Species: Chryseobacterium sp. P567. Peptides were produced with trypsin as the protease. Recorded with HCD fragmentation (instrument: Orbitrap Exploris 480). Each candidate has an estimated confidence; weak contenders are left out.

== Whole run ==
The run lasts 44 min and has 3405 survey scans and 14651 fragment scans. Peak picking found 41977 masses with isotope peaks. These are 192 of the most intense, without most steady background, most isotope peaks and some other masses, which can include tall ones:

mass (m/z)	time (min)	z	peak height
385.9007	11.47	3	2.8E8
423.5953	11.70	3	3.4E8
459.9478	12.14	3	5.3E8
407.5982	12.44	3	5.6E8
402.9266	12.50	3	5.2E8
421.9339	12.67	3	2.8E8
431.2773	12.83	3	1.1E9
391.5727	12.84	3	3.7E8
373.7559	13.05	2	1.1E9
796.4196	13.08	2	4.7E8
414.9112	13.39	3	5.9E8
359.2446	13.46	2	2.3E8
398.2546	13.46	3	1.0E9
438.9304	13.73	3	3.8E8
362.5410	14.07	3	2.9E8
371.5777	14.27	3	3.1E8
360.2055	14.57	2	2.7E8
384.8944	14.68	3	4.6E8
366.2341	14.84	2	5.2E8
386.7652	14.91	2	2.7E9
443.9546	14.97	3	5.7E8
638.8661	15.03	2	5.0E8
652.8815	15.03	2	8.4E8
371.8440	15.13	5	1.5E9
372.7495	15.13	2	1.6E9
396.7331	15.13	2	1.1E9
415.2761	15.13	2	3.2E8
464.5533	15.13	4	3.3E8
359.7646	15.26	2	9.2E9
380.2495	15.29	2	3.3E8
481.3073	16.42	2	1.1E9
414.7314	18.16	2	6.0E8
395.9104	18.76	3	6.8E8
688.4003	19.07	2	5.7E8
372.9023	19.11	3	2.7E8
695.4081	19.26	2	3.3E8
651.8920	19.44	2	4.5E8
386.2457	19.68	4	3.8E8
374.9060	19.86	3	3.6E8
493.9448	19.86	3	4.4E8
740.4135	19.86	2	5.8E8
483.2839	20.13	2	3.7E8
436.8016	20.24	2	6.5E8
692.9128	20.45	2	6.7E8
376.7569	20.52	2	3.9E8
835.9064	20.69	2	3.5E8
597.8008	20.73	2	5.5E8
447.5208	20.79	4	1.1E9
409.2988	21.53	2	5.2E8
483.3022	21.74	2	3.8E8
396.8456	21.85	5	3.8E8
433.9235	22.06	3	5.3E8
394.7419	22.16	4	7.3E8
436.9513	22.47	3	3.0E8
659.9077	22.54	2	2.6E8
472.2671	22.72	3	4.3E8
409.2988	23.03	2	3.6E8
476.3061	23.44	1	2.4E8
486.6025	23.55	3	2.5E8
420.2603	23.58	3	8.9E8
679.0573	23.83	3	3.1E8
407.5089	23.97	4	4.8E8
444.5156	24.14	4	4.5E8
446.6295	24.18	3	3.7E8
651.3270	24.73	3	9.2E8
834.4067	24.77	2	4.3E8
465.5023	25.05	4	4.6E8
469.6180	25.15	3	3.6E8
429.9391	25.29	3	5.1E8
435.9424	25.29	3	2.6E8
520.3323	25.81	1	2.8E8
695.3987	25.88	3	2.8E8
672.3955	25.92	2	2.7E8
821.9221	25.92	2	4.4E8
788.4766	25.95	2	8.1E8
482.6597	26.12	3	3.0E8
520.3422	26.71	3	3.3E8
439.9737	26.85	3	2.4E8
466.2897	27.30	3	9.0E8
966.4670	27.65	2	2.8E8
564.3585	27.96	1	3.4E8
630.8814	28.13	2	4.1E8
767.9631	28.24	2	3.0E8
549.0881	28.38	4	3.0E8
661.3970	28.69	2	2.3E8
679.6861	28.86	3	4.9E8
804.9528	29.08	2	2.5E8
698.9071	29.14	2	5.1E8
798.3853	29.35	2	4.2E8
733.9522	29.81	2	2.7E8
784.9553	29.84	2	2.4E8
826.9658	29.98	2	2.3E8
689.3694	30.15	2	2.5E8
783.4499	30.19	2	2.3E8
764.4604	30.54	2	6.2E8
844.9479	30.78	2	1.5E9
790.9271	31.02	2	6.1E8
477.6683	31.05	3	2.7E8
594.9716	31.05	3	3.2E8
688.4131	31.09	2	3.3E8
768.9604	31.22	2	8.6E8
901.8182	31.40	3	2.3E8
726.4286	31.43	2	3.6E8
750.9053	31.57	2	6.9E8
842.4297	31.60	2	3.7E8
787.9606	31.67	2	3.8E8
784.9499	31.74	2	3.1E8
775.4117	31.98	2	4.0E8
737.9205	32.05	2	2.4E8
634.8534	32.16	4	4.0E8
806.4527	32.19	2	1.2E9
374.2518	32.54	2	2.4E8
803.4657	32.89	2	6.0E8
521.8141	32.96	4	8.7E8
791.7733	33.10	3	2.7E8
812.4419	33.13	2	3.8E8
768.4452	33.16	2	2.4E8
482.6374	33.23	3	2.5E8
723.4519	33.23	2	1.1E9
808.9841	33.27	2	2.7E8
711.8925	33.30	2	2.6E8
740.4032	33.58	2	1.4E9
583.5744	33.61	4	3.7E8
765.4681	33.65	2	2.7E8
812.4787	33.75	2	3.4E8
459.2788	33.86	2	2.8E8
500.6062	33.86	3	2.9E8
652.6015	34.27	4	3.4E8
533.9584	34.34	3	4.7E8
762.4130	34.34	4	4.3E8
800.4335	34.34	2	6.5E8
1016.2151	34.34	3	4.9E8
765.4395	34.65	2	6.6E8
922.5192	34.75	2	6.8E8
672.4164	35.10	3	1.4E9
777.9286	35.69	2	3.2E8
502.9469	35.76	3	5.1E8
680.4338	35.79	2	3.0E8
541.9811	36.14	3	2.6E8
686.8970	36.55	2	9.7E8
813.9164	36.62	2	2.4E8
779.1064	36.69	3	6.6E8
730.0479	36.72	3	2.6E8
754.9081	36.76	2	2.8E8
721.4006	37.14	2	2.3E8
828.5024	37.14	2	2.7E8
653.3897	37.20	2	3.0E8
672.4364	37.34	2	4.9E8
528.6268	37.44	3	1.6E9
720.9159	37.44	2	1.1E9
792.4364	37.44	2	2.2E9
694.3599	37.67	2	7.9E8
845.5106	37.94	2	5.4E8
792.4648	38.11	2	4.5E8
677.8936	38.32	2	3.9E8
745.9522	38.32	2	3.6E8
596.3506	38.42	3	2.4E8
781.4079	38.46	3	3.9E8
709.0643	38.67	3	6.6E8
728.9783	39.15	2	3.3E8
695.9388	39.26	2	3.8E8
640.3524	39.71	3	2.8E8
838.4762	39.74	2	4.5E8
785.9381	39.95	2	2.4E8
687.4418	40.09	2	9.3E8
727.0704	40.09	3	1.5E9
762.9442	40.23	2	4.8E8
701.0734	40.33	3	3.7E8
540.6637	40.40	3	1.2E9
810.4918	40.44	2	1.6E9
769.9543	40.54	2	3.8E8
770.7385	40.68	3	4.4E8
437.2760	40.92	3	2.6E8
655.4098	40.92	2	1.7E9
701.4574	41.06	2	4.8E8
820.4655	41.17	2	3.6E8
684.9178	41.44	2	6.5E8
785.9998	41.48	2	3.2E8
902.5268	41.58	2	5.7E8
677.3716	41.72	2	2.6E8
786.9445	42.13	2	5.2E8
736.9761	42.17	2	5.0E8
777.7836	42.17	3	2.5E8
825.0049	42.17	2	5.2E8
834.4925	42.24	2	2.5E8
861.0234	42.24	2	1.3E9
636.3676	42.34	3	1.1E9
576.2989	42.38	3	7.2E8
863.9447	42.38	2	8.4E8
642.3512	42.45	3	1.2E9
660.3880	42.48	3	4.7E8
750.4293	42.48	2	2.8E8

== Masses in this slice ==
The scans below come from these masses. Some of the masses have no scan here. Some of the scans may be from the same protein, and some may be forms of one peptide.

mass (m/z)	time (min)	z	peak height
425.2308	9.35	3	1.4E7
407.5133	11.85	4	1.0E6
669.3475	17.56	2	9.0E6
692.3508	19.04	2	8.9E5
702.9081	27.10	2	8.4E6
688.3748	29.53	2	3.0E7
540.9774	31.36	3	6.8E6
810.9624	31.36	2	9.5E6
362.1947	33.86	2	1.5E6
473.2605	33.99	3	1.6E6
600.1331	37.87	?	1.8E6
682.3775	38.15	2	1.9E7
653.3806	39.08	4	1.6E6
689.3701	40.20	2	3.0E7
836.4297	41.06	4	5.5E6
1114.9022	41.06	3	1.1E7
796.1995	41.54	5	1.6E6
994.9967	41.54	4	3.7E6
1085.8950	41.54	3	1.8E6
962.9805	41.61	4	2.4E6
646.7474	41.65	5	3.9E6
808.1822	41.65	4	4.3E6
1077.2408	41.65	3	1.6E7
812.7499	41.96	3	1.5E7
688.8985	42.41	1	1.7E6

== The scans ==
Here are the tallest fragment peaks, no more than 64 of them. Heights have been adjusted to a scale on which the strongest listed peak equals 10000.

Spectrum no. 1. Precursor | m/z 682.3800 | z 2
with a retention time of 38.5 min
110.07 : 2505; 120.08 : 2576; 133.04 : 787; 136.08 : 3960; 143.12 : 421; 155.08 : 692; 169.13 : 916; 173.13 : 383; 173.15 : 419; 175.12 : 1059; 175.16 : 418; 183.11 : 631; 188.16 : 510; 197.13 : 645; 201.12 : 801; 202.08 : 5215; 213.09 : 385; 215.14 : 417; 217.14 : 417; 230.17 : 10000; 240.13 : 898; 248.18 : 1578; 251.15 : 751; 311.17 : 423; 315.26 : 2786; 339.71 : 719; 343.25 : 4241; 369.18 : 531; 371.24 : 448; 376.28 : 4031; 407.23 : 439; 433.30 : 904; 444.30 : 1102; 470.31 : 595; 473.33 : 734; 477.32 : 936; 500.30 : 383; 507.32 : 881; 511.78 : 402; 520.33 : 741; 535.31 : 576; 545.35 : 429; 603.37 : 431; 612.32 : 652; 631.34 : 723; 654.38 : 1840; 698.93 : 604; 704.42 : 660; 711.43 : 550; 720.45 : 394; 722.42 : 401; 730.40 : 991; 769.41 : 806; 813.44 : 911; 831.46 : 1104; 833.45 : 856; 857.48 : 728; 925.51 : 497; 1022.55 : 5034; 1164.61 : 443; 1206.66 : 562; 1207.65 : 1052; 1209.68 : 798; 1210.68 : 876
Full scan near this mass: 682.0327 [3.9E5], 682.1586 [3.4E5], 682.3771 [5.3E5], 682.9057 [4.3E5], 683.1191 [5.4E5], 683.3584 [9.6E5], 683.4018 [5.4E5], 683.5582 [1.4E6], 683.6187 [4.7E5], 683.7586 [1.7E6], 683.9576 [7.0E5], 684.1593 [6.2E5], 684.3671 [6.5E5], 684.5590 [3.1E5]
Interpreted peaks: none made
Peptide matches: not identified

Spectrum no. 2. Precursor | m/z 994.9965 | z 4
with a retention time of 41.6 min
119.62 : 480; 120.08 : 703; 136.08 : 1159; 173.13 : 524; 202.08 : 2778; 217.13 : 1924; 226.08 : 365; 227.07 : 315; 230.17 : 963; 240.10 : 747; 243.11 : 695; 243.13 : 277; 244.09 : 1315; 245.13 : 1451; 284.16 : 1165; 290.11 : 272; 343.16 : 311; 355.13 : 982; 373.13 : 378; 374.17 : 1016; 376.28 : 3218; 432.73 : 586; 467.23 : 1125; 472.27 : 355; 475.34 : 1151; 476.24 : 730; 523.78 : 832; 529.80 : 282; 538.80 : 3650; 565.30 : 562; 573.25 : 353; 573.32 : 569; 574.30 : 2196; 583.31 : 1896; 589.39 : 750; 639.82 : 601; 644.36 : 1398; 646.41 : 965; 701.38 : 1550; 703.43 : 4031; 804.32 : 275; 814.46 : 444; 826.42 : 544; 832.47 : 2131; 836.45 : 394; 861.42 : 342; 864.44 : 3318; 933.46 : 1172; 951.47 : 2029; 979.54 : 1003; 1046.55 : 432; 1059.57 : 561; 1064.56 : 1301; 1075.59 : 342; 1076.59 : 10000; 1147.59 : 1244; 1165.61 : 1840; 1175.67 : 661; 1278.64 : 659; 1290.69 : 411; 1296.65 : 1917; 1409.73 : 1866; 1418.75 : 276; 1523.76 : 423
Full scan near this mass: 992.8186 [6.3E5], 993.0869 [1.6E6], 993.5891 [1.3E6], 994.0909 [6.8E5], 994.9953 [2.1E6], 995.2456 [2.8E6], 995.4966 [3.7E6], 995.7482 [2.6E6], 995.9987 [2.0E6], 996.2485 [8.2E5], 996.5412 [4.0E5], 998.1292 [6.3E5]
Interpreted peaks: 376.28 y1 +K(tmt); 475.34 y2 +V; 589.39 y3 +N; 646.41 y4 +G; 703.43 y5 +G; 832.47 y6 +E; 979.54 y7 +F; 1076.59 y8 +P; 538.80 y8^2; 1175.67 y9 +V; 1290.69 y10 +D; 1418.75 y11 +Q; 472.27 b2 +(tmt)-QN; 573.32 b3 +T; 644.36 b4 +A; 701.38 b5 +G; 864.44 b6 +Y; 951.47 b7 +S; 1064.56 b8 +L; 1165.61 b9 +T; 1296.65 b10 +M; 1409.73 b11 +I; 1523.76 b12 +N; 814.46 y6-H2O; 1059.57 y8-NH3; 529.80 y8-H2O^2; 933.46 b7-H2O; 1046.55 b8-H2O; 1147.59 b9-H2O; 1278.64 b10-H2O; 836.45 a6; 217.13 int. PF-CO; 243.11 int. NQ; 243.13 int. LE; 244.09 int. DQ; 245.13 int. PF; 343.16 int. QDV; 355.13 int. EQD-H2O; 373.13 int. EQD; 374.17 int. PFE; 120.08 F immonium; 136.08 Y immonium; 230.17 intact tag
Peptide matches:
1. (tmt)-QNTAGYSLTMINQSTDQFSLEQDVPFEGGNVK(tmt), very high
Source protein: Uncharacterized protein (EU348_16825, A0A411DQW5, Chryseobacterium indologenes)

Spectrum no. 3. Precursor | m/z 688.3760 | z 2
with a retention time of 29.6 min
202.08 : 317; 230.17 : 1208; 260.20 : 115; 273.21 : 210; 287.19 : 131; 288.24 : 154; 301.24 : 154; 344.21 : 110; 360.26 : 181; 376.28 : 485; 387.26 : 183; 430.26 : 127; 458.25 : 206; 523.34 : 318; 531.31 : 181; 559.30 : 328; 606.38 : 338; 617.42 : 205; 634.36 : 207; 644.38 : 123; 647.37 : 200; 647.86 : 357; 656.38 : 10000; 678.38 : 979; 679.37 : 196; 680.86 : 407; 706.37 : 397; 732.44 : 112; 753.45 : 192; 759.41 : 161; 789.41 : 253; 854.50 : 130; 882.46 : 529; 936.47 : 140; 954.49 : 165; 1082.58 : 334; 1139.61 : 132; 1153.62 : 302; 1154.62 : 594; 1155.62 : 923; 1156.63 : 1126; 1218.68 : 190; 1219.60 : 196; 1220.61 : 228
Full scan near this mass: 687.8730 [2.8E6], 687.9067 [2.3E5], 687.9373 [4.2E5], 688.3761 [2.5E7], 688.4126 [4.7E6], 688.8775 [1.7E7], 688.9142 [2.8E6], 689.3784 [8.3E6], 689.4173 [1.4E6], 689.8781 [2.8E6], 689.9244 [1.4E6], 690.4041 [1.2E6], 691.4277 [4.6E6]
Interpreted peaks: 376.28 y1 +K(tmt); 523.34 y2 +F; 287.19 b1 +(tmt)-G; 344.21 b2 +G; 458.25 b3 +N; 559.30 b4 +T; 706.37 b5 +F; 606.38 y3-CH4SO; 753.45 y4-CH4SO; 854.50 y5-CH4SO; 789.41 b6-CH4SO; 936.47 b7-CH4SO; 430.26 a3; 531.31 a4; 678.38 a5; 656.38 precursor-CH4SO^2; 679.37 precursor-H2O^2; 230.17 intact tag
Peptide matches:
1. (tmt)-GGNTFM(ox)FK(tmt), high
Source protein: Uncharacterized protein (EU348_16825, A0A411DQW5, Chryseobacterium indologenes)

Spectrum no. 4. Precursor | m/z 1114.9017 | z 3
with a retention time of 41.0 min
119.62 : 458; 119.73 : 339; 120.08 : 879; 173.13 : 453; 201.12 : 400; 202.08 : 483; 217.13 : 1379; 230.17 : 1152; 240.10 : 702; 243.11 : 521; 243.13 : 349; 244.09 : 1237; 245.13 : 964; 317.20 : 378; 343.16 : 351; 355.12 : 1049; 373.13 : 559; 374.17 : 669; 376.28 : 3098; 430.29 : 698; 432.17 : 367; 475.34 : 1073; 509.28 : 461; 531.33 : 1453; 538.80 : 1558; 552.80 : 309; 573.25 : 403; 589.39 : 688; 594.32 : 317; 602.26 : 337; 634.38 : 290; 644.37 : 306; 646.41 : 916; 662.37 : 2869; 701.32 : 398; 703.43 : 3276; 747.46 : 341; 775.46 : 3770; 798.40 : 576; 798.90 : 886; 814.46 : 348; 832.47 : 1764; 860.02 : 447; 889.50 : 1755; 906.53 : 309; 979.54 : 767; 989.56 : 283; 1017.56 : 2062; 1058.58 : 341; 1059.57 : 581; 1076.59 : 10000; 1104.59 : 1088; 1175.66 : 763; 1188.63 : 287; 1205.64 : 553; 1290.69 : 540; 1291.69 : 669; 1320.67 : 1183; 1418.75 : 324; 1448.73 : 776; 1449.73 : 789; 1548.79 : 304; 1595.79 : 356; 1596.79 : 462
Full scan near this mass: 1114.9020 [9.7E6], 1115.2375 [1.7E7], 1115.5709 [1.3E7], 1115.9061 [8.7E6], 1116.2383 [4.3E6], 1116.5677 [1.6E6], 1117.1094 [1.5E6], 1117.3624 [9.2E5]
Relative to scan 2, this peptide measures about 634.27 Da lighter. Recurring here: scan 2's y5, y6, y7, y8, y8^2, y9, y10 and y11. Moved by the same mass: that scan's b7 to 317.20 (b1 here), b8 to 430.29 (b2 here), b9 to 531.33 (b3 here), b10 to 662.37 (b4 here), b11 to 775.46 (b5 here).
Interpreted peaks: 376.28 y1 +K(tmt); 475.34 y2 +V; 589.39 y3 +N; 646.41 y4 +G; 703.43 y5 +G; 832.47 y6 +E; 979.54 y7 +F; 1076.59 y8 +P; 538.80 y8^2; 1175.66 y9 +V; 1290.69 y10 +D; 1418.75 y11 +Q; 317.20 b1 +(tmt)-S; 430.29 b2 +L; 531.33 b3 +T; 662.37 b4 +M; 775.46 b5 +I; 889.50 b6 +N; 1017.56 b7 +Q; 1104.59 b8 +S; 1205.64 b9 +T; 1320.67 b10 +D; 1448.73 b11 +Q; 1595.79 b12 +F; 814.46 y6-H2O; 1058.58 y8-H2O; 1059.57 y8-NH3; 644.37 b4-H2O; 634.38 a4; 747.46 a5; 989.56 a7; 173.13 int. SL-CO; 201.12 int. SL; 217.13 int. PF-CO; 243.11 int. NQ; 243.13 int. LE; 244.09 int. DQ; 245.13 int. PF; 343.16 int. QDV; 355.12 int. EQD-H2O; 373.13 int. EQD; 374.17 int. PFE; 432.17 int. QSTD; 602.26 int. PFEGGN; 120.08 F immonium; 230.17 intact tag; 1291.69 y10+i; 1449.73 b11+i; 1596.79 b12+i
Peptide matches:
1. (tmt)-SLTMINQSTDQFSLEQDVPFEGGNVK(tmt), very high
Source protein: Uncharacterized protein (EU348_16825, A0A411DQW5, Chryseobacterium indologenes)

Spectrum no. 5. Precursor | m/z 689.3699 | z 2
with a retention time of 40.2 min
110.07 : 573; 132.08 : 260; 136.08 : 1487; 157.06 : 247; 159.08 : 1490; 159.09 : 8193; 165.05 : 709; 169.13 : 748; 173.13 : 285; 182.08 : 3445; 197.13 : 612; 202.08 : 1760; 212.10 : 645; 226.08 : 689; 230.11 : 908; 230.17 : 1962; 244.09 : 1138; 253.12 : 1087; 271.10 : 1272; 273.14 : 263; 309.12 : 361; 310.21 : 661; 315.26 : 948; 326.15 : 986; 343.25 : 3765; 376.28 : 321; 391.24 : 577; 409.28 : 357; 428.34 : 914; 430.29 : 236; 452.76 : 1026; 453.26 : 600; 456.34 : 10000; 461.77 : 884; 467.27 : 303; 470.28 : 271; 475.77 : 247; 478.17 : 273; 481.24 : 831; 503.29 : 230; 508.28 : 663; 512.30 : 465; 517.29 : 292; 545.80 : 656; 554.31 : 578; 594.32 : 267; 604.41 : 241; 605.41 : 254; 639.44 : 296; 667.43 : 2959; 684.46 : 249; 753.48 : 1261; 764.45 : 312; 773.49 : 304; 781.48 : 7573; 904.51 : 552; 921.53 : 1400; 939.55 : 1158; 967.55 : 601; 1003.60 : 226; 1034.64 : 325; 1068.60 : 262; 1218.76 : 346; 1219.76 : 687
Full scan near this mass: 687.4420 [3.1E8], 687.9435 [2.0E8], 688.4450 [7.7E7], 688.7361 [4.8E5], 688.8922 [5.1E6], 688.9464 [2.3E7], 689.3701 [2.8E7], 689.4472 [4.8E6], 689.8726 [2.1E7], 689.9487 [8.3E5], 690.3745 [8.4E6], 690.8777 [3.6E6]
Interpreted peaks: 182.08 y1 +Y; 253.12 y2 +A; 343.25 b1 +(tmt)-L; 456.34 b2 +I; 667.43 b4 +PN; 781.48 b5 +N; 967.55 b6 +W; 1068.60 b7 +T; 764.45 b5-NH3; 315.26 a1; 428.34 a2; 639.44 a4; 753.48 a5; 939.55 a6; 159.08 int. TG; 212.10 int. PN; 230.11 int. TGA; 326.15 int. PNN; 136.08 Y immonium; 159.09 W immonium; 230.17 intact tag
Peptide matches:
1. (tmt)-LIPNNWTGAY, very high
Source protein: Uncharacterized protein (EU348_16825, A0A411DQW5, Chryseobacterium indologenes)

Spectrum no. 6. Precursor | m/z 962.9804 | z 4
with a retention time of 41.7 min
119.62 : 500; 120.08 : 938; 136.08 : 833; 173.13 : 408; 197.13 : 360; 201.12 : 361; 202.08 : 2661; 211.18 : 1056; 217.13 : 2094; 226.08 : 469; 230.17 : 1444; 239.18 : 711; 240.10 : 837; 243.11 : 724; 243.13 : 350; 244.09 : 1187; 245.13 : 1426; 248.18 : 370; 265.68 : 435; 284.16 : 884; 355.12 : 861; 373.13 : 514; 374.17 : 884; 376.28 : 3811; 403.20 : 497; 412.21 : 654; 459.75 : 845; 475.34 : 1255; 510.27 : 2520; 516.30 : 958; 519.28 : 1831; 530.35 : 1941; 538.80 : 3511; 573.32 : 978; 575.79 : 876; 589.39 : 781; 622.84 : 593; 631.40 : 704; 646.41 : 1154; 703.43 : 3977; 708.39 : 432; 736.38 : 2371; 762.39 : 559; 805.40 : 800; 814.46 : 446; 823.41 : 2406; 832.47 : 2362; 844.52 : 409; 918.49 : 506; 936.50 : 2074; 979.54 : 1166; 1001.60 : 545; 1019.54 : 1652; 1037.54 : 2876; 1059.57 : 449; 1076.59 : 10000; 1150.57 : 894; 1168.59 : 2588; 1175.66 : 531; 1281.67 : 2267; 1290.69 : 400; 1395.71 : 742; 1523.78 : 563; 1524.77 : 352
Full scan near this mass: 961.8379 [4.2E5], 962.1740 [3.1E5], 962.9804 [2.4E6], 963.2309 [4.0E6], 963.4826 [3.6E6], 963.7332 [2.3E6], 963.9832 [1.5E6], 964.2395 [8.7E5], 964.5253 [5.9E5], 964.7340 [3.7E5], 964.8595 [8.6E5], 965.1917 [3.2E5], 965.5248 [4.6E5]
Against scan 2, the neutral mass is about 128.06 Da lighter. Recurring here: scan 2's y4, y5, y6, y7, y8, y8^2, y9 and y10. Shifted by that mass: scan 2's b4 to 516.30 (b3 here), b5 to 573.32 (b4 here), b6 to 736.38 (b5 here), b7 to 823.41 (b6 here), b8 to 936.50 (b7 here).
Interpreted peaks: 376.28 y1 +K(tmt); 475.34 y2 +V; 589.39 y3 +N; 646.41 y4 +G; 703.43 y5 +G; 832.47 y6 +E; 979.54 y7 +F; 1076.59 y8 +P; 538.80 y8^2; 1175.66 y9 +V; 1290.69 y10 +D; 516.30 b3 +(tmt)-NTA; 573.32 b4 +G; 736.38 b5 +Y; 823.41 b6 +S; 936.50 b7 +L; 1037.54 b8 +T; 1168.59 b9 +M; 1281.67 b10 +I; 1395.71 b11 +N; 1523.78 b12 +Q; 814.46 y6-H2O; 1059.57 y8-NH3; 805.40 b6-H2O; 918.49 b7-H2O; 1019.54 b8-H2O; 1150.57 b9-H2O; 708.39 a5; 173.13 int. SL-CO; 197.13 int. VP; 201.12 int. SL; 217.13 int. PF-CO; 243.11 int. NQ; 243.13 int. LE; 244.09 int. DQ; 245.13 int. PF; 355.12 int. EQD-H2O; 373.13 int. EQD; 374.17 int. PFE; 120.08 F immonium; 136.08 Y immonium; 230.17 intact tag
Peptide matches:
1. (tmt)-NTAGYSLTMINQSTDQFSLEQDVPFEGGNVK(tmt), very high
Source protein: Uncharacterized protein (EU348_16825, A0A411DQW5, Chryseobacterium indologenes)

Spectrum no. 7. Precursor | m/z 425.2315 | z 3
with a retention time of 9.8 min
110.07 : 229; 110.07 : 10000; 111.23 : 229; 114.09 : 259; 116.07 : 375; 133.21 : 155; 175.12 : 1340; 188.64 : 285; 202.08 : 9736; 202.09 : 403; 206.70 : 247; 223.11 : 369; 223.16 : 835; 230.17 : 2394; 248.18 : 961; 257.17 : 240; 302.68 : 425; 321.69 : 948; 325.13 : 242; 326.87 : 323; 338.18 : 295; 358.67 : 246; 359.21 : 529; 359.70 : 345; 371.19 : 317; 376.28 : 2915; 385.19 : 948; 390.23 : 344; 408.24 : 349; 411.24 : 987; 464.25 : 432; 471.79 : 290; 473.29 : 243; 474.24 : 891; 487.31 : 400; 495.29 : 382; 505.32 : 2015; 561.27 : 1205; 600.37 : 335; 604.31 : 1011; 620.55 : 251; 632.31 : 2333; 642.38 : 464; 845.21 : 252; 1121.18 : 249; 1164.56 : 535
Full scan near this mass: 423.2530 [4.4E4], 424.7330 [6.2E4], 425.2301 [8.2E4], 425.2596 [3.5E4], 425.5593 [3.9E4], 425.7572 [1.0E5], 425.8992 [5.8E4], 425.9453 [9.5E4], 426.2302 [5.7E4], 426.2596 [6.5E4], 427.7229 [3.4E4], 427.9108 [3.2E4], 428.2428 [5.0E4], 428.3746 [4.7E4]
Interpreted peaks: 376.28 y1 +K(tmt); 188.64 y1^2; 505.32 y2 +E; 642.38 y3 +H; 321.69 y3^2; 359.21 b1 +(tmt)-E; 474.24 b2 +D; 561.27 b3 +S; 632.31 b4 +A; 385.19 b5^2 +H; 487.31 y2-H2O; 604.31 a4; 110.07 H immonium; 230.17 intact tag
Peptide matches:
1. (tmt)-EDSAHEK(tmt), very high
Source protein: Radical SAM protein (EU348_19090, A0A411DS49, Chryseobacterium indologenes)

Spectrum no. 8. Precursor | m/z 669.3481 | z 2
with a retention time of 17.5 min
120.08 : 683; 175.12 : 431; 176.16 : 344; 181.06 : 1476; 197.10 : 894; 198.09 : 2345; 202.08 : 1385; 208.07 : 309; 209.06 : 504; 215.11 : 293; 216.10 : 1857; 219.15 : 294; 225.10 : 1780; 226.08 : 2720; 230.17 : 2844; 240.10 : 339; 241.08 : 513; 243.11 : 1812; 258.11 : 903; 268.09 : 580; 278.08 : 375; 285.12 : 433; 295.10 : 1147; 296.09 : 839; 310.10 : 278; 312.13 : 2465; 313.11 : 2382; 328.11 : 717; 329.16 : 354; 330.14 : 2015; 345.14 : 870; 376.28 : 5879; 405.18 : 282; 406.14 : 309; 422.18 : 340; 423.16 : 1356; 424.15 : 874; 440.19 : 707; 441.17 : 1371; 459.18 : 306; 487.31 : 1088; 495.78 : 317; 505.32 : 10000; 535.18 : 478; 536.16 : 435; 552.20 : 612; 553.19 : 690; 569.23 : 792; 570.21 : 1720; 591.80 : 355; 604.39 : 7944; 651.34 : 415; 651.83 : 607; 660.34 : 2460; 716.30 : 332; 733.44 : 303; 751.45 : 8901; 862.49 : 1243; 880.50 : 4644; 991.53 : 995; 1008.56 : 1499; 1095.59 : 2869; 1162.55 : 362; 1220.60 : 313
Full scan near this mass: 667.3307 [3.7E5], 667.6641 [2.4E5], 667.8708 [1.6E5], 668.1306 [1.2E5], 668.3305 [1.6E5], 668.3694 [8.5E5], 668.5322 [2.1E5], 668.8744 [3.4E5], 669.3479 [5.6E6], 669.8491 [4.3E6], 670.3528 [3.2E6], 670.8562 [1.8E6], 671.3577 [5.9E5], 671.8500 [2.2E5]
Interpreted peaks: 376.28 y1 +K(tmt); 505.32 y2 +E; 604.39 y3 +V; 751.45 y4 +F; 880.50 y5 +E; 1008.56 y6 +Q; 1095.59 y7 +S; 243.11 b2 +QN; 330.14 b3 +S; 487.31 y2-H2O; 733.44 y4-H2O; 862.49 y5-H2O; 991.53 y6-NH3; 495.78 y6-H2O^2; 225.10 b2-H2O; 226.08 b2-NH3; 312.13 b3-H2O; 313.11 b3-NH3; 440.19 b4-H2O; 441.17 b4-NH3; 569.23 b5-H2O; 570.21 b5-NH3; 716.30 b6-H2O; 215.11 a2; 660.34 precursor-H2O^2; 198.09 int. SQ-H2O; 216.10 int. SQ; 240.10 int. QE-H2O; 258.11 int. QE; 345.14 int. SQE; 405.18 int. QEF; 459.18 int. NSQE; 120.08 F immonium; 230.17 intact tag
Peptide matches:
1. QNSQEFVEK(tmt), very high
Source protein: Cyclic-phosphate processing Receiver domain-containing protein (EU348_14580, A0A411DPP4, Chryseobacterium indologenes)

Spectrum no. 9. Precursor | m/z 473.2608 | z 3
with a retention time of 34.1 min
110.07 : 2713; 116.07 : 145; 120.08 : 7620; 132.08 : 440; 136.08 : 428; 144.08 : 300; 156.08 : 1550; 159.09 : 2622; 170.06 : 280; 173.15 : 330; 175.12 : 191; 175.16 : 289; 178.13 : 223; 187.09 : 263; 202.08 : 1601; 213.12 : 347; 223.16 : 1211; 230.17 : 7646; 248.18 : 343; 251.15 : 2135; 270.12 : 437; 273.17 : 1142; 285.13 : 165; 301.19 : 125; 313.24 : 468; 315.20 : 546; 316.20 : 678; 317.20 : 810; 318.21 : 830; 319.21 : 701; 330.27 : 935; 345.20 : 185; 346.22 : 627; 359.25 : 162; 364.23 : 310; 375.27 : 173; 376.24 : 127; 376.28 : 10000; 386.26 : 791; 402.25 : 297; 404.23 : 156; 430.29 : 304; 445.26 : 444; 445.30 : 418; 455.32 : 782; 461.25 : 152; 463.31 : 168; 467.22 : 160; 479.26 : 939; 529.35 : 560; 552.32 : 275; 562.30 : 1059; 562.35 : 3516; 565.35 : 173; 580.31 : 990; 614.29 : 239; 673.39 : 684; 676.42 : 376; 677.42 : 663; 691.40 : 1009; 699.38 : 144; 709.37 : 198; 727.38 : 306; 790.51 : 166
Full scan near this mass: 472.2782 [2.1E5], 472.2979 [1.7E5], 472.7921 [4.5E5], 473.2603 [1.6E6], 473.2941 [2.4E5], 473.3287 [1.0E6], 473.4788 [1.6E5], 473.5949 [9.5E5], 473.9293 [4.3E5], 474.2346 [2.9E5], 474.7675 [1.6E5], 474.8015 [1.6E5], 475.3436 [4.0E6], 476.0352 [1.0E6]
Interpreted peaks: 376.28 y1 +K(tmt); 562.35 y2 +W; 691.40 y3 +E; 251.15 b2 +HL; 364.23 b3 +L; 479.26 b4 +D; 580.31 b5 +T; 727.38 b6 +F; 359.25 y1-NH3; 273.17 y2-NH3^2; 673.39 y3-H2O; 346.22 b3-H2O; 461.25 b4-H2O; 562.30 b5-H2O; 709.37 b6-H2O; 223.16 a2; 552.32 a5; 699.38 a6; 110.07 H immonium; 120.08 F immonium; 159.09 W immonium; 230.17 intact tag
Peptide matches:
1. HLLDTFEWK(tmt), very high
Source protein: Gliding motility lipoprotein GldD (AOB46_20785, A0A0N1KQV7, Chryseobacterium indologenes)

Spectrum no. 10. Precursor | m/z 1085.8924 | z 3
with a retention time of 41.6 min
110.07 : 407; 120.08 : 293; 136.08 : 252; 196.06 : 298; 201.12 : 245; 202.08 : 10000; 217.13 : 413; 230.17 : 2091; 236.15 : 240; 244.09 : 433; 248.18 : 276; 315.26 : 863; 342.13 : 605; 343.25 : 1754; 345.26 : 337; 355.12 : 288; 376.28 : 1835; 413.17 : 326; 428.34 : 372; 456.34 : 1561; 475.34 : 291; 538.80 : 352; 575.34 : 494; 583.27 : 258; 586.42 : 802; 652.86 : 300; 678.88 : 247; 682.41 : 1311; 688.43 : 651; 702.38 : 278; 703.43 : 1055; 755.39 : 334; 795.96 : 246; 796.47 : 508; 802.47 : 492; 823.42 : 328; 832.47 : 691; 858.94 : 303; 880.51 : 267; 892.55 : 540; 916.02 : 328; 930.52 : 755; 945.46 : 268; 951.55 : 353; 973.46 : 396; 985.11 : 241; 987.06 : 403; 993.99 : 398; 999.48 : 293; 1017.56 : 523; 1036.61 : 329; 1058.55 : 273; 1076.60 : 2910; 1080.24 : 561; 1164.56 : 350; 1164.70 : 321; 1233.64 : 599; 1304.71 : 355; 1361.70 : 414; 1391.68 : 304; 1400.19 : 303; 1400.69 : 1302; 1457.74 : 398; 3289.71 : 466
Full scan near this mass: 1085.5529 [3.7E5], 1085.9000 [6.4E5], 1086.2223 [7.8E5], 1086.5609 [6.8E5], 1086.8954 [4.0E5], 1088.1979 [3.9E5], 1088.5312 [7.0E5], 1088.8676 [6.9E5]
Relative to scan 4, this peptide measures about 87.03 Da lighter. Recurring here: scan 4's y1, y2, y5, y6, y8 and y8^2. Moved by the same mass: scan 4's b2 to 343.25 (b1 here), b4 to 575.34 (b3 here), b5 to 688.43 (b4 here), b6 to 802.47 (b5 here), b7 to 930.52 (b6 here).
Interpreted peaks: 376.28 y1 +K(tmt); 475.34 y2 +V; 703.43 y5 +GGN; 832.47 y6 +E; 1076.60 y8 +PF; 538.80 y8^2; 343.25 b1 +(tmt)-L; 575.34 b3 +TM; 688.43 b4 +I; 802.47 b5 +N; 930.52 b6 +Q; 1017.56 b7 +S; 1233.64 b9 +TD; 1361.70 b10 +Q; 315.26 a1; 244.09 int. EGG; 120.08 F immonium; 230.17 intact tag
Peptide matches:
1. (tmt)-LTMINQSTDQFSLEQDVPFEGGNVK(tmt), very high
Source protein: Uncharacterized protein (EU348_16825, A0A411DQW5, Chryseobacterium indologenes)

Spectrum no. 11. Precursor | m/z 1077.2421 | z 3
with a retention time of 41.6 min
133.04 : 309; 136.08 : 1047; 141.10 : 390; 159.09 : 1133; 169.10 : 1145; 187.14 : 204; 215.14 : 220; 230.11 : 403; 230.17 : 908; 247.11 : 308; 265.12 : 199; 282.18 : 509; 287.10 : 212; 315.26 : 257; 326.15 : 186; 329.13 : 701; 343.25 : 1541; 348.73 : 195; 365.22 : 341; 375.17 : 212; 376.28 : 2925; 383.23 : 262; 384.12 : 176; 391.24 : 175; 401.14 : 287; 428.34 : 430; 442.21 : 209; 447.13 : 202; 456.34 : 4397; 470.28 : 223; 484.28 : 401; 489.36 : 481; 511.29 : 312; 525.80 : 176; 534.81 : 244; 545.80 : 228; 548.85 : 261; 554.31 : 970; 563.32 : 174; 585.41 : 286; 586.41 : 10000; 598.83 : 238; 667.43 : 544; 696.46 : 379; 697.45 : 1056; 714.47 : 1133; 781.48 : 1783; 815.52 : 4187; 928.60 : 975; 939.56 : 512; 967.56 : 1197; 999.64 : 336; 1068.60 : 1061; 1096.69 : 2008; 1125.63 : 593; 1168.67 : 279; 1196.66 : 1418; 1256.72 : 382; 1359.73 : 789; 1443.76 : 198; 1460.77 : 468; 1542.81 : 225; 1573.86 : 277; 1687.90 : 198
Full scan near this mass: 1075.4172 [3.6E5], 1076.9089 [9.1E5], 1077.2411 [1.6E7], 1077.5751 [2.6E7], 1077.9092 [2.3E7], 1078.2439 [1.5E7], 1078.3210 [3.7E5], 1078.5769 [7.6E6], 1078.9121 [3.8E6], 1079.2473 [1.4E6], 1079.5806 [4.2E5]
Against scan 5, this peptide measures about 1851.98 Da heavier. The peaks in common include scan 5's b1, b2, b4, b5, b6 and b7.
Interpreted peaks: 376.28 y1 +K(tmt); 489.36 y2 +I; 586.41 y3 +P; 714.47 y4 +Q; 815.52 y5 +T; 928.60 y6 +I; 999.64 y7 +A; 1096.69 y8 +P; 548.85 y8^2; 1256.72 y9 +C(cam); 1542.81 y13; 343.25 b1 +(tmt)-L; 456.34 b2 +I; 667.43 b4 +PN; 781.48 b5 +N; 967.56 b6 +W; 1068.60 b7 +T; 1125.63 b8 +G; 1196.66 b9 +A; 1359.73 b10 +Y; 1460.77 b11 +T; 1573.86 b12 +L; 1687.90 b13 +N; 696.46 y4-H2O; 697.45 y4-NH3; 315.26 a1; 428.34 a2; 939.56 a6; 1168.67 a9; 141.10 int. PA-CO; 169.10 int. PA; 187.14 int. TL-CO; 215.14 int. TL; 230.11 int. TQ; 247.11 int. YT-H2O; 265.12 int. YT; 282.18 int. PAI; 287.10 int. GGGD; 326.15 int. PNN; 329.13 int. C(cam)PA; 383.23 int. PAIT; 442.21 int. C(cam)PAI; 511.29 int. PAITQ; 133.04 C(cam) immonium; 136.08 Y immonium; 159.09 W immonium; 230.17 intact tag
Peptide matches:
1. (tmt)-LIPNNWTGAYTLNGGGDC(cam)PAITQPIK(tmt), very high
Source protein: Uncharacterized protein (EU348_16825, A0A411DQW5, Chryseobacterium indologenes)

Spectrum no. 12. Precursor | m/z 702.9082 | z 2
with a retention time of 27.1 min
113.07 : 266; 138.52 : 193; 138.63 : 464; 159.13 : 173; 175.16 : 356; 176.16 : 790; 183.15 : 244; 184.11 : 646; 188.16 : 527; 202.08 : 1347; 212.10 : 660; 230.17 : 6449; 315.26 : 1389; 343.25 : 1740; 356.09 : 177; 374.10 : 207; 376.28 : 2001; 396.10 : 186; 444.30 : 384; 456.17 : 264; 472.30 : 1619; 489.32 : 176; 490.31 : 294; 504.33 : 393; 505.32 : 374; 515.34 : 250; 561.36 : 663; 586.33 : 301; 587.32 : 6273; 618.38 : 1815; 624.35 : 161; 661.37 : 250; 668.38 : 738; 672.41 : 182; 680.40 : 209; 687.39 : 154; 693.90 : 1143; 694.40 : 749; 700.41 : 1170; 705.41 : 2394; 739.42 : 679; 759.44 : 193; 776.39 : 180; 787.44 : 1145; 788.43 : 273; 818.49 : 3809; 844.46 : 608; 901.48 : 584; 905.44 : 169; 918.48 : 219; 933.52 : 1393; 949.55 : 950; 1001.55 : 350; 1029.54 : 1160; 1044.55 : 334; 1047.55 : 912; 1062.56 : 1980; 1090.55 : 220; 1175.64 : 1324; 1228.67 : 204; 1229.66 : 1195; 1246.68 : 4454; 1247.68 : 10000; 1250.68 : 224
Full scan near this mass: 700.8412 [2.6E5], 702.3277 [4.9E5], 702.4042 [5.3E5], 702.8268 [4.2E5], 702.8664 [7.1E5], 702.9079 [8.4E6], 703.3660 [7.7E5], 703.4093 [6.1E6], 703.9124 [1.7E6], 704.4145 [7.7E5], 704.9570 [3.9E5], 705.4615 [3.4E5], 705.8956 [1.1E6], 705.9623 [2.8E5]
Interpreted peaks: 376.28 y1 +K(tmt); 504.33 y2 +Q; 561.36 y3 +G; 618.38 y4 +G; 705.41 y5 +S; 818.49 y6 +L; 933.52 y7 +D; 1062.56 y8 +E; 343.25 b1 +(tmt)-L; 472.30 b2 +E; 587.32 b3 +D; 700.41 b4 +L; 787.44 b5 +S; 844.46 b6 +G; 901.48 b7 +G; 1029.54 b8 +Q; 687.39 y5-H2O; 1044.55 y8-H2O; 315.26 a1; 444.30 a2; 672.41 a4; 759.44 a5; 1001.55 a8; 693.90 precursor-H2O^2; 694.40 precursor-NH3^2; 230.17 intact tag
Peptide matches:
1. (tmt)-LEDLSGGQK(tmt), low
2. (tmt)-LDELSGGQK(tmt), very low
The order of two neighbouring residues is in doubt.

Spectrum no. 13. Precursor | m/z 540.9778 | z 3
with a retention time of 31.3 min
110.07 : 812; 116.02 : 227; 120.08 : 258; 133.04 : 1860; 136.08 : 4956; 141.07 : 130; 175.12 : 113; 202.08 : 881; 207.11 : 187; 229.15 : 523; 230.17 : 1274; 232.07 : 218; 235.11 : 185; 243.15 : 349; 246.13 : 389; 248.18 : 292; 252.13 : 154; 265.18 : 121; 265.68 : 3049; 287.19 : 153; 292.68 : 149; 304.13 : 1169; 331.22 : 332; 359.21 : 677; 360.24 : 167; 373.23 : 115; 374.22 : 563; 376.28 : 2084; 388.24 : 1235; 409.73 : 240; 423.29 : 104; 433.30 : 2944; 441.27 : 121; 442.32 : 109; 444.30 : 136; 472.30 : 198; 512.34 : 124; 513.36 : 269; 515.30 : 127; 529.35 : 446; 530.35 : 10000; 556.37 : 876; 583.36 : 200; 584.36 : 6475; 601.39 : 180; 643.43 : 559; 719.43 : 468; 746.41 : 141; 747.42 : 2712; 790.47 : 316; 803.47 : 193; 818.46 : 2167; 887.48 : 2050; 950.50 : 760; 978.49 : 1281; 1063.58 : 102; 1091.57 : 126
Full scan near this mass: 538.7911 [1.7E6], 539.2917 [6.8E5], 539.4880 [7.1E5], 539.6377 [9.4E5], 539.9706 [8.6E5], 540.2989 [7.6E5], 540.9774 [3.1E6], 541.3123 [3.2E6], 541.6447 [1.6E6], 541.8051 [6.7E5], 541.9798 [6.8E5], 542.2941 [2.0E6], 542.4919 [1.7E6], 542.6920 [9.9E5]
Interpreted peaks: 376.28 y1 +K(tmt); 433.30 y2 +G; 530.35 y3 +P; 265.68 y3^2; 643.43 y4 +L; 803.47 y5 +C(cam); 287.19 b1 +(tmt)-G; 388.24 b2 +T; 584.36 b4 +PV; 747.42 b5 +Y; 818.46 b6 +A; 978.49 b7 +C(cam); 1091.57 b8 +L; 512.34 y3-H2O; 360.24 a2; 556.37 a4; 719.43 a5; 790.47 a6; 950.50 a7; 1063.58 a8; 207.11 int. YA-CO; 232.07 int. AC(cam); 235.11 int. YA; 133.04 C(cam) immonium; 136.08 Y immonium; 230.17 intact tag
Peptide matches:
1. (tmt)-GTPVYAC(cam)LPGK(tmt), very high
Source protein: M23ase beta-sheet core domain-containing protein (EU348_16550, A0A411DQR3, Chryseobacterium indologenes)

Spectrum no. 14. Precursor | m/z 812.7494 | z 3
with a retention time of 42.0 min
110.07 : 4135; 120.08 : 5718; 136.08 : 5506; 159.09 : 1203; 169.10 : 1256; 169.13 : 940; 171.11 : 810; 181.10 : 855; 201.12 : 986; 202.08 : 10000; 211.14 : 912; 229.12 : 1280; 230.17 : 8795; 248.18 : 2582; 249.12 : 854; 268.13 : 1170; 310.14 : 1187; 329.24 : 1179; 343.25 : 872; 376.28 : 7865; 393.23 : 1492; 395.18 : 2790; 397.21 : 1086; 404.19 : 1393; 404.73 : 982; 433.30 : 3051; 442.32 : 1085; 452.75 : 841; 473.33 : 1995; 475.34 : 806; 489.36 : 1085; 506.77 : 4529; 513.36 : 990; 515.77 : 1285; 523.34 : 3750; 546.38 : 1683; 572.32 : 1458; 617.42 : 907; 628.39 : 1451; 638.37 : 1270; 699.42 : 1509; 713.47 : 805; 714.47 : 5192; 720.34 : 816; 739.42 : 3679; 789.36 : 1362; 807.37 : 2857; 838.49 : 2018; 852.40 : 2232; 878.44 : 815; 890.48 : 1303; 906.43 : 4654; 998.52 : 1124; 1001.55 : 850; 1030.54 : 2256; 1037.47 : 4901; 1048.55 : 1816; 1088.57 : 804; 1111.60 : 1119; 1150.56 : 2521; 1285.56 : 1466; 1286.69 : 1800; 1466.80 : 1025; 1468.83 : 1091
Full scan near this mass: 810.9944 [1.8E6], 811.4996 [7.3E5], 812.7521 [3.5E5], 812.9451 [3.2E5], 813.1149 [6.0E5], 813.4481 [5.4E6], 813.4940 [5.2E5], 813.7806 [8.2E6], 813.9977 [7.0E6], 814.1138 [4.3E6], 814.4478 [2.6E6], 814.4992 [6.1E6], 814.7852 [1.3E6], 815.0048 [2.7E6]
Interpreted peaks: 376.28 y1 +K(tmt); 523.34 y2 +F; 638.37 y3 +D; 739.42 y4 +T; 838.49 y5 +V; 1001.55 y6 +Y; 1088.57 y7 +S; 1286.69 y9 +PT; 720.34 b5; 807.37 b6 +S; 906.43 b7 +V; 1037.47 b8 +M; 1150.56 b9 +L; 789.36 b6-H2O; 878.44 a7; 120.08 F immonium; 136.08 Y immonium; 230.17 intact tag
Peptide matches:
1. (tmt)-MMGGNSVMLPTSYVTDFK(tmt), very high
Source protein: Aminotransferase (EG352_01660, A0AAD0YSR4, Chryseobacterium indologenes)

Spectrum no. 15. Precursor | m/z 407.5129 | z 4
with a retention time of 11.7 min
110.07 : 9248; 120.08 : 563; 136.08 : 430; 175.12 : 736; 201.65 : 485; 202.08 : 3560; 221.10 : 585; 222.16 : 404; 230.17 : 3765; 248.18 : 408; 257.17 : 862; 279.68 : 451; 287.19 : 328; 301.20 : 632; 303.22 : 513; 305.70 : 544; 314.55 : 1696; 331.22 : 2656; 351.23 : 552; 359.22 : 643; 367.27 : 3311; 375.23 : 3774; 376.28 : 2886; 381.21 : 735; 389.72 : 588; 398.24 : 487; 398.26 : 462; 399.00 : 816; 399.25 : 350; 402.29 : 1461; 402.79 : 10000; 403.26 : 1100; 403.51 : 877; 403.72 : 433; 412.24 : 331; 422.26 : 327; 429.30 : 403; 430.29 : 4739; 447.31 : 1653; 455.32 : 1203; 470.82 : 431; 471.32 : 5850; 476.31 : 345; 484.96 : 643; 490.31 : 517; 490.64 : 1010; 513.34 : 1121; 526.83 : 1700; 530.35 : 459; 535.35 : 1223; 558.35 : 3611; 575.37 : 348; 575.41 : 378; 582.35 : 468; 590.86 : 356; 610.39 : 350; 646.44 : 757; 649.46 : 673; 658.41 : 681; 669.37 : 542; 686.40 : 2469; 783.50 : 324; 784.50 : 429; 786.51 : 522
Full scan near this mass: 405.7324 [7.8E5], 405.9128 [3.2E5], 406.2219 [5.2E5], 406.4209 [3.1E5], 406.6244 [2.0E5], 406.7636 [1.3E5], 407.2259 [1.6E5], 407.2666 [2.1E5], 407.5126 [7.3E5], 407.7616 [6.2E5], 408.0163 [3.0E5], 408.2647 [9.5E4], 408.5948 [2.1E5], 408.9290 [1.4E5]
Interpreted peaks: 376.28 y1 +K(tmt); 367.27 y2^2 +K(tmt); 402.79 y3^2 +A; 471.32 y4^2 +H; 314.55 y4^3; 535.35 y5^2 +Q; 331.22 b1 +(tmt)-T; 430.29 b2 +V; 558.35 b3 +Q; 686.40 b4 +Q; 412.24 b5^2 +H; 526.83 y5-NH3^2; 590.86 y6-NH3^2; 669.37 b4-NH3; 403.72 b5-NH3^2; 303.22 a1; 402.29 a2; 530.35 a3; 658.41 a4; 403.26 precursor-NH3^4; 429.30 int. AK(tmt); 110.07 H immonium; 230.17 intact tag; 403.51 precursor-NH3^4+i
Peptide matches:
1. (tmt)-TVQQHAK(tmt)K(tmt), very high
Source protein: Ribulose-phosphate 3-epimerase (rpe, A0A1Z3VZC5, Chryseobacterium indologenes)

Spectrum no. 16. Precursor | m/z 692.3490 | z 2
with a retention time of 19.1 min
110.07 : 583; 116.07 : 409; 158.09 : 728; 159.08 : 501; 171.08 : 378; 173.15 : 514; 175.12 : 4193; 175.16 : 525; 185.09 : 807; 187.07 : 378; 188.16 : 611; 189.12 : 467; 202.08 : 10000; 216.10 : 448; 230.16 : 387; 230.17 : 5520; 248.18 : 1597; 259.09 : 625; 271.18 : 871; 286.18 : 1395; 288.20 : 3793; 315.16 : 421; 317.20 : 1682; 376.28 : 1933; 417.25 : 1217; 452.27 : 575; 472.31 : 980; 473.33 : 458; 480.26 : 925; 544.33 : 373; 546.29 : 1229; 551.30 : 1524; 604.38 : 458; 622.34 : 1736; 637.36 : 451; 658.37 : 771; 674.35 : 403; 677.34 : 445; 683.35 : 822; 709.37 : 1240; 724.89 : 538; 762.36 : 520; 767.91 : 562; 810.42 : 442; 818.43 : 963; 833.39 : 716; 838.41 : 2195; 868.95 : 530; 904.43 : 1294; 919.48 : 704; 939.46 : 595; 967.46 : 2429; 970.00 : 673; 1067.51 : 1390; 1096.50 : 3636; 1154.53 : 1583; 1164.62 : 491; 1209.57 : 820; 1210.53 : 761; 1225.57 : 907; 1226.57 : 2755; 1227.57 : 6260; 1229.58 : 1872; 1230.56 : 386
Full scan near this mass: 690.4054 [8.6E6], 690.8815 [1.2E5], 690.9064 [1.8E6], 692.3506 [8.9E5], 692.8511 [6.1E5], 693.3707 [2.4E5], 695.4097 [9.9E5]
Interpreted peaks: 175.12 y1 +R; 288.20 y2 +L; 417.25 y3 +E; 546.29 y4 +E; 762.36 y6 +SE; 833.39 y7 +A; 904.43 y8 +A; 1067.51 y9 +Y; 317.20 b1 +(tmt)-S; 480.26 b2 +Y; 551.30 b3 +A; 622.34 b4 +A; 709.37 b5 +S; 838.41 b6 +E; 967.46 b7 +E; 1096.50 b8 +E; 158.09 y1-NH3; 271.18 y2-NH3; 452.27 a2; 810.42 a6; 939.46 a7; 683.35 precursor-H2O^2; 230.17 intact tag
Peptide matches:
1. (tmt)-SYAASEEELR, very high
Source protein: Aminotransferase (EG352_01660, A0AAD0YSR4, Chryseobacterium indologenes)

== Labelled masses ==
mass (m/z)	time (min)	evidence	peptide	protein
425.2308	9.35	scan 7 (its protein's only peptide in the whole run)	(tmt)-EDSAHEK(tmt)	Radical SAM protein (A0A411DS49) (rests on one peptide)
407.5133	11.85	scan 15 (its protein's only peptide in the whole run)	(tmt)-TVQQHAK(tmt)K(tmt)	rpe (rests on one peptide)
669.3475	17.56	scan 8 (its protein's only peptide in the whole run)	QNSQEFVEK(tmt)	Cyclic-phosphate processing Receiver domain-containing protein (A0A411DPP4) (rests on one peptide)
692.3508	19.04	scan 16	(tmt)-SYAASEEELR	Aminotransferase (A0AAD0YSR4)
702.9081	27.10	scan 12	(tmt)-LEDLSGGQK(tmt) (uncertain)	-
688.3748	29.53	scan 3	(tmt)-GGNTFM(ox)FK(tmt)	Uncharacterized protein (A0A411DQW5)
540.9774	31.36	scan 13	(tmt)-GTPVYAC(cam)LPGK(tmt)	M23ase beta-sheet core domain-containing protein (A0A411DQR3)
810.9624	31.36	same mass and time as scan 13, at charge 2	(tmt)-GTPVYAC(cam)LPGK(tmt)	M23ase beta-sheet core domain-containing protein (A0A411DQR3)
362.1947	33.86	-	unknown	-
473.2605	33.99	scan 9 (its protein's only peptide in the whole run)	HLLDTFEWK(tmt)	Gliding motility lipoprotein GldD (A0A0N1KQV7) (rests on one peptide)
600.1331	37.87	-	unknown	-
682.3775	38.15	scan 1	unknown	-
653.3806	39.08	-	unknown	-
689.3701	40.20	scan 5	(tmt)-LIPNNWTGAY	Uncharacterized protein (A0A411DQW5)
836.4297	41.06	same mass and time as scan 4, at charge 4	(tmt)-SLTMINQSTDQFSLEQDVPFEGGNVK(tmt)	Uncharacterized protein (A0A411DQW5)
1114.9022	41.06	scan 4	(tmt)-SLTMINQSTDQFSLEQDVPFEGGNVK(tmt)	Uncharacterized protein (A0A411DQW5)
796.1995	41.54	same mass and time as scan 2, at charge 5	(tmt)-QNTAGYSLTMINQSTDQFSLEQDVPFEGGNVK(tmt)	Uncharacterized protein (A0A411DQW5)
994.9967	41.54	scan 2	(tmt)-QNTAGYSLTMINQSTDQFSLEQDVPFEGGNVK(tmt)	Uncharacterized protein (A0A411DQW5)
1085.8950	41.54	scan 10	(tmt)-LTMINQSTDQFSLEQDVPFEGGNVK(tmt)	Uncharacterized protein (A0A411DQW5)
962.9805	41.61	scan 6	(tmt)-NTAGYSLTMINQSTDQFSLEQDVPFEGGNVK(tmt)	Uncharacterized protein (A0A411DQW5)
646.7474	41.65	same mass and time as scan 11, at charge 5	(tmt)-LIPNNWTGAYTLNGGGDC(cam)PAITQPIK(tmt)	Uncharacterized protein (A0A411DQW5)
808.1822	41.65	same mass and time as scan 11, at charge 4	(tmt)-LIPNNWTGAYTLNGGGDC(cam)PAITQPIK(tmt)	Uncharacterized protein (A0A411DQW5)
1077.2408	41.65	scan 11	(tmt)-LIPNNWTGAYTLNGGGDC(cam)PAITQPIK(tmt)	Uncharacterized protein (A0A411DQW5)
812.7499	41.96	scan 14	(tmt)-MMGGNSVMLPTSYVTDFK(tmt)	Aminotransferase (A0AAD0YSR4)
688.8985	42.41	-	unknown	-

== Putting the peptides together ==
- Scans 2, 3, 4, 5, 6, 10 and 11: 7 peptides of Uncharacterized protein (EU348_16825, A0A411DQW5, Chryseobacterium indologenes). These scans cover residues 74-99, 104-111 and 121-152 of its 163 residues.
- Scans 14 and 16: 2 peptides of Aminotransferase (EG352_01660, A0AAD0YSR4, Chryseobacterium indologenes). These scans cover residues 134-151 and 374-383 of its 398 residues.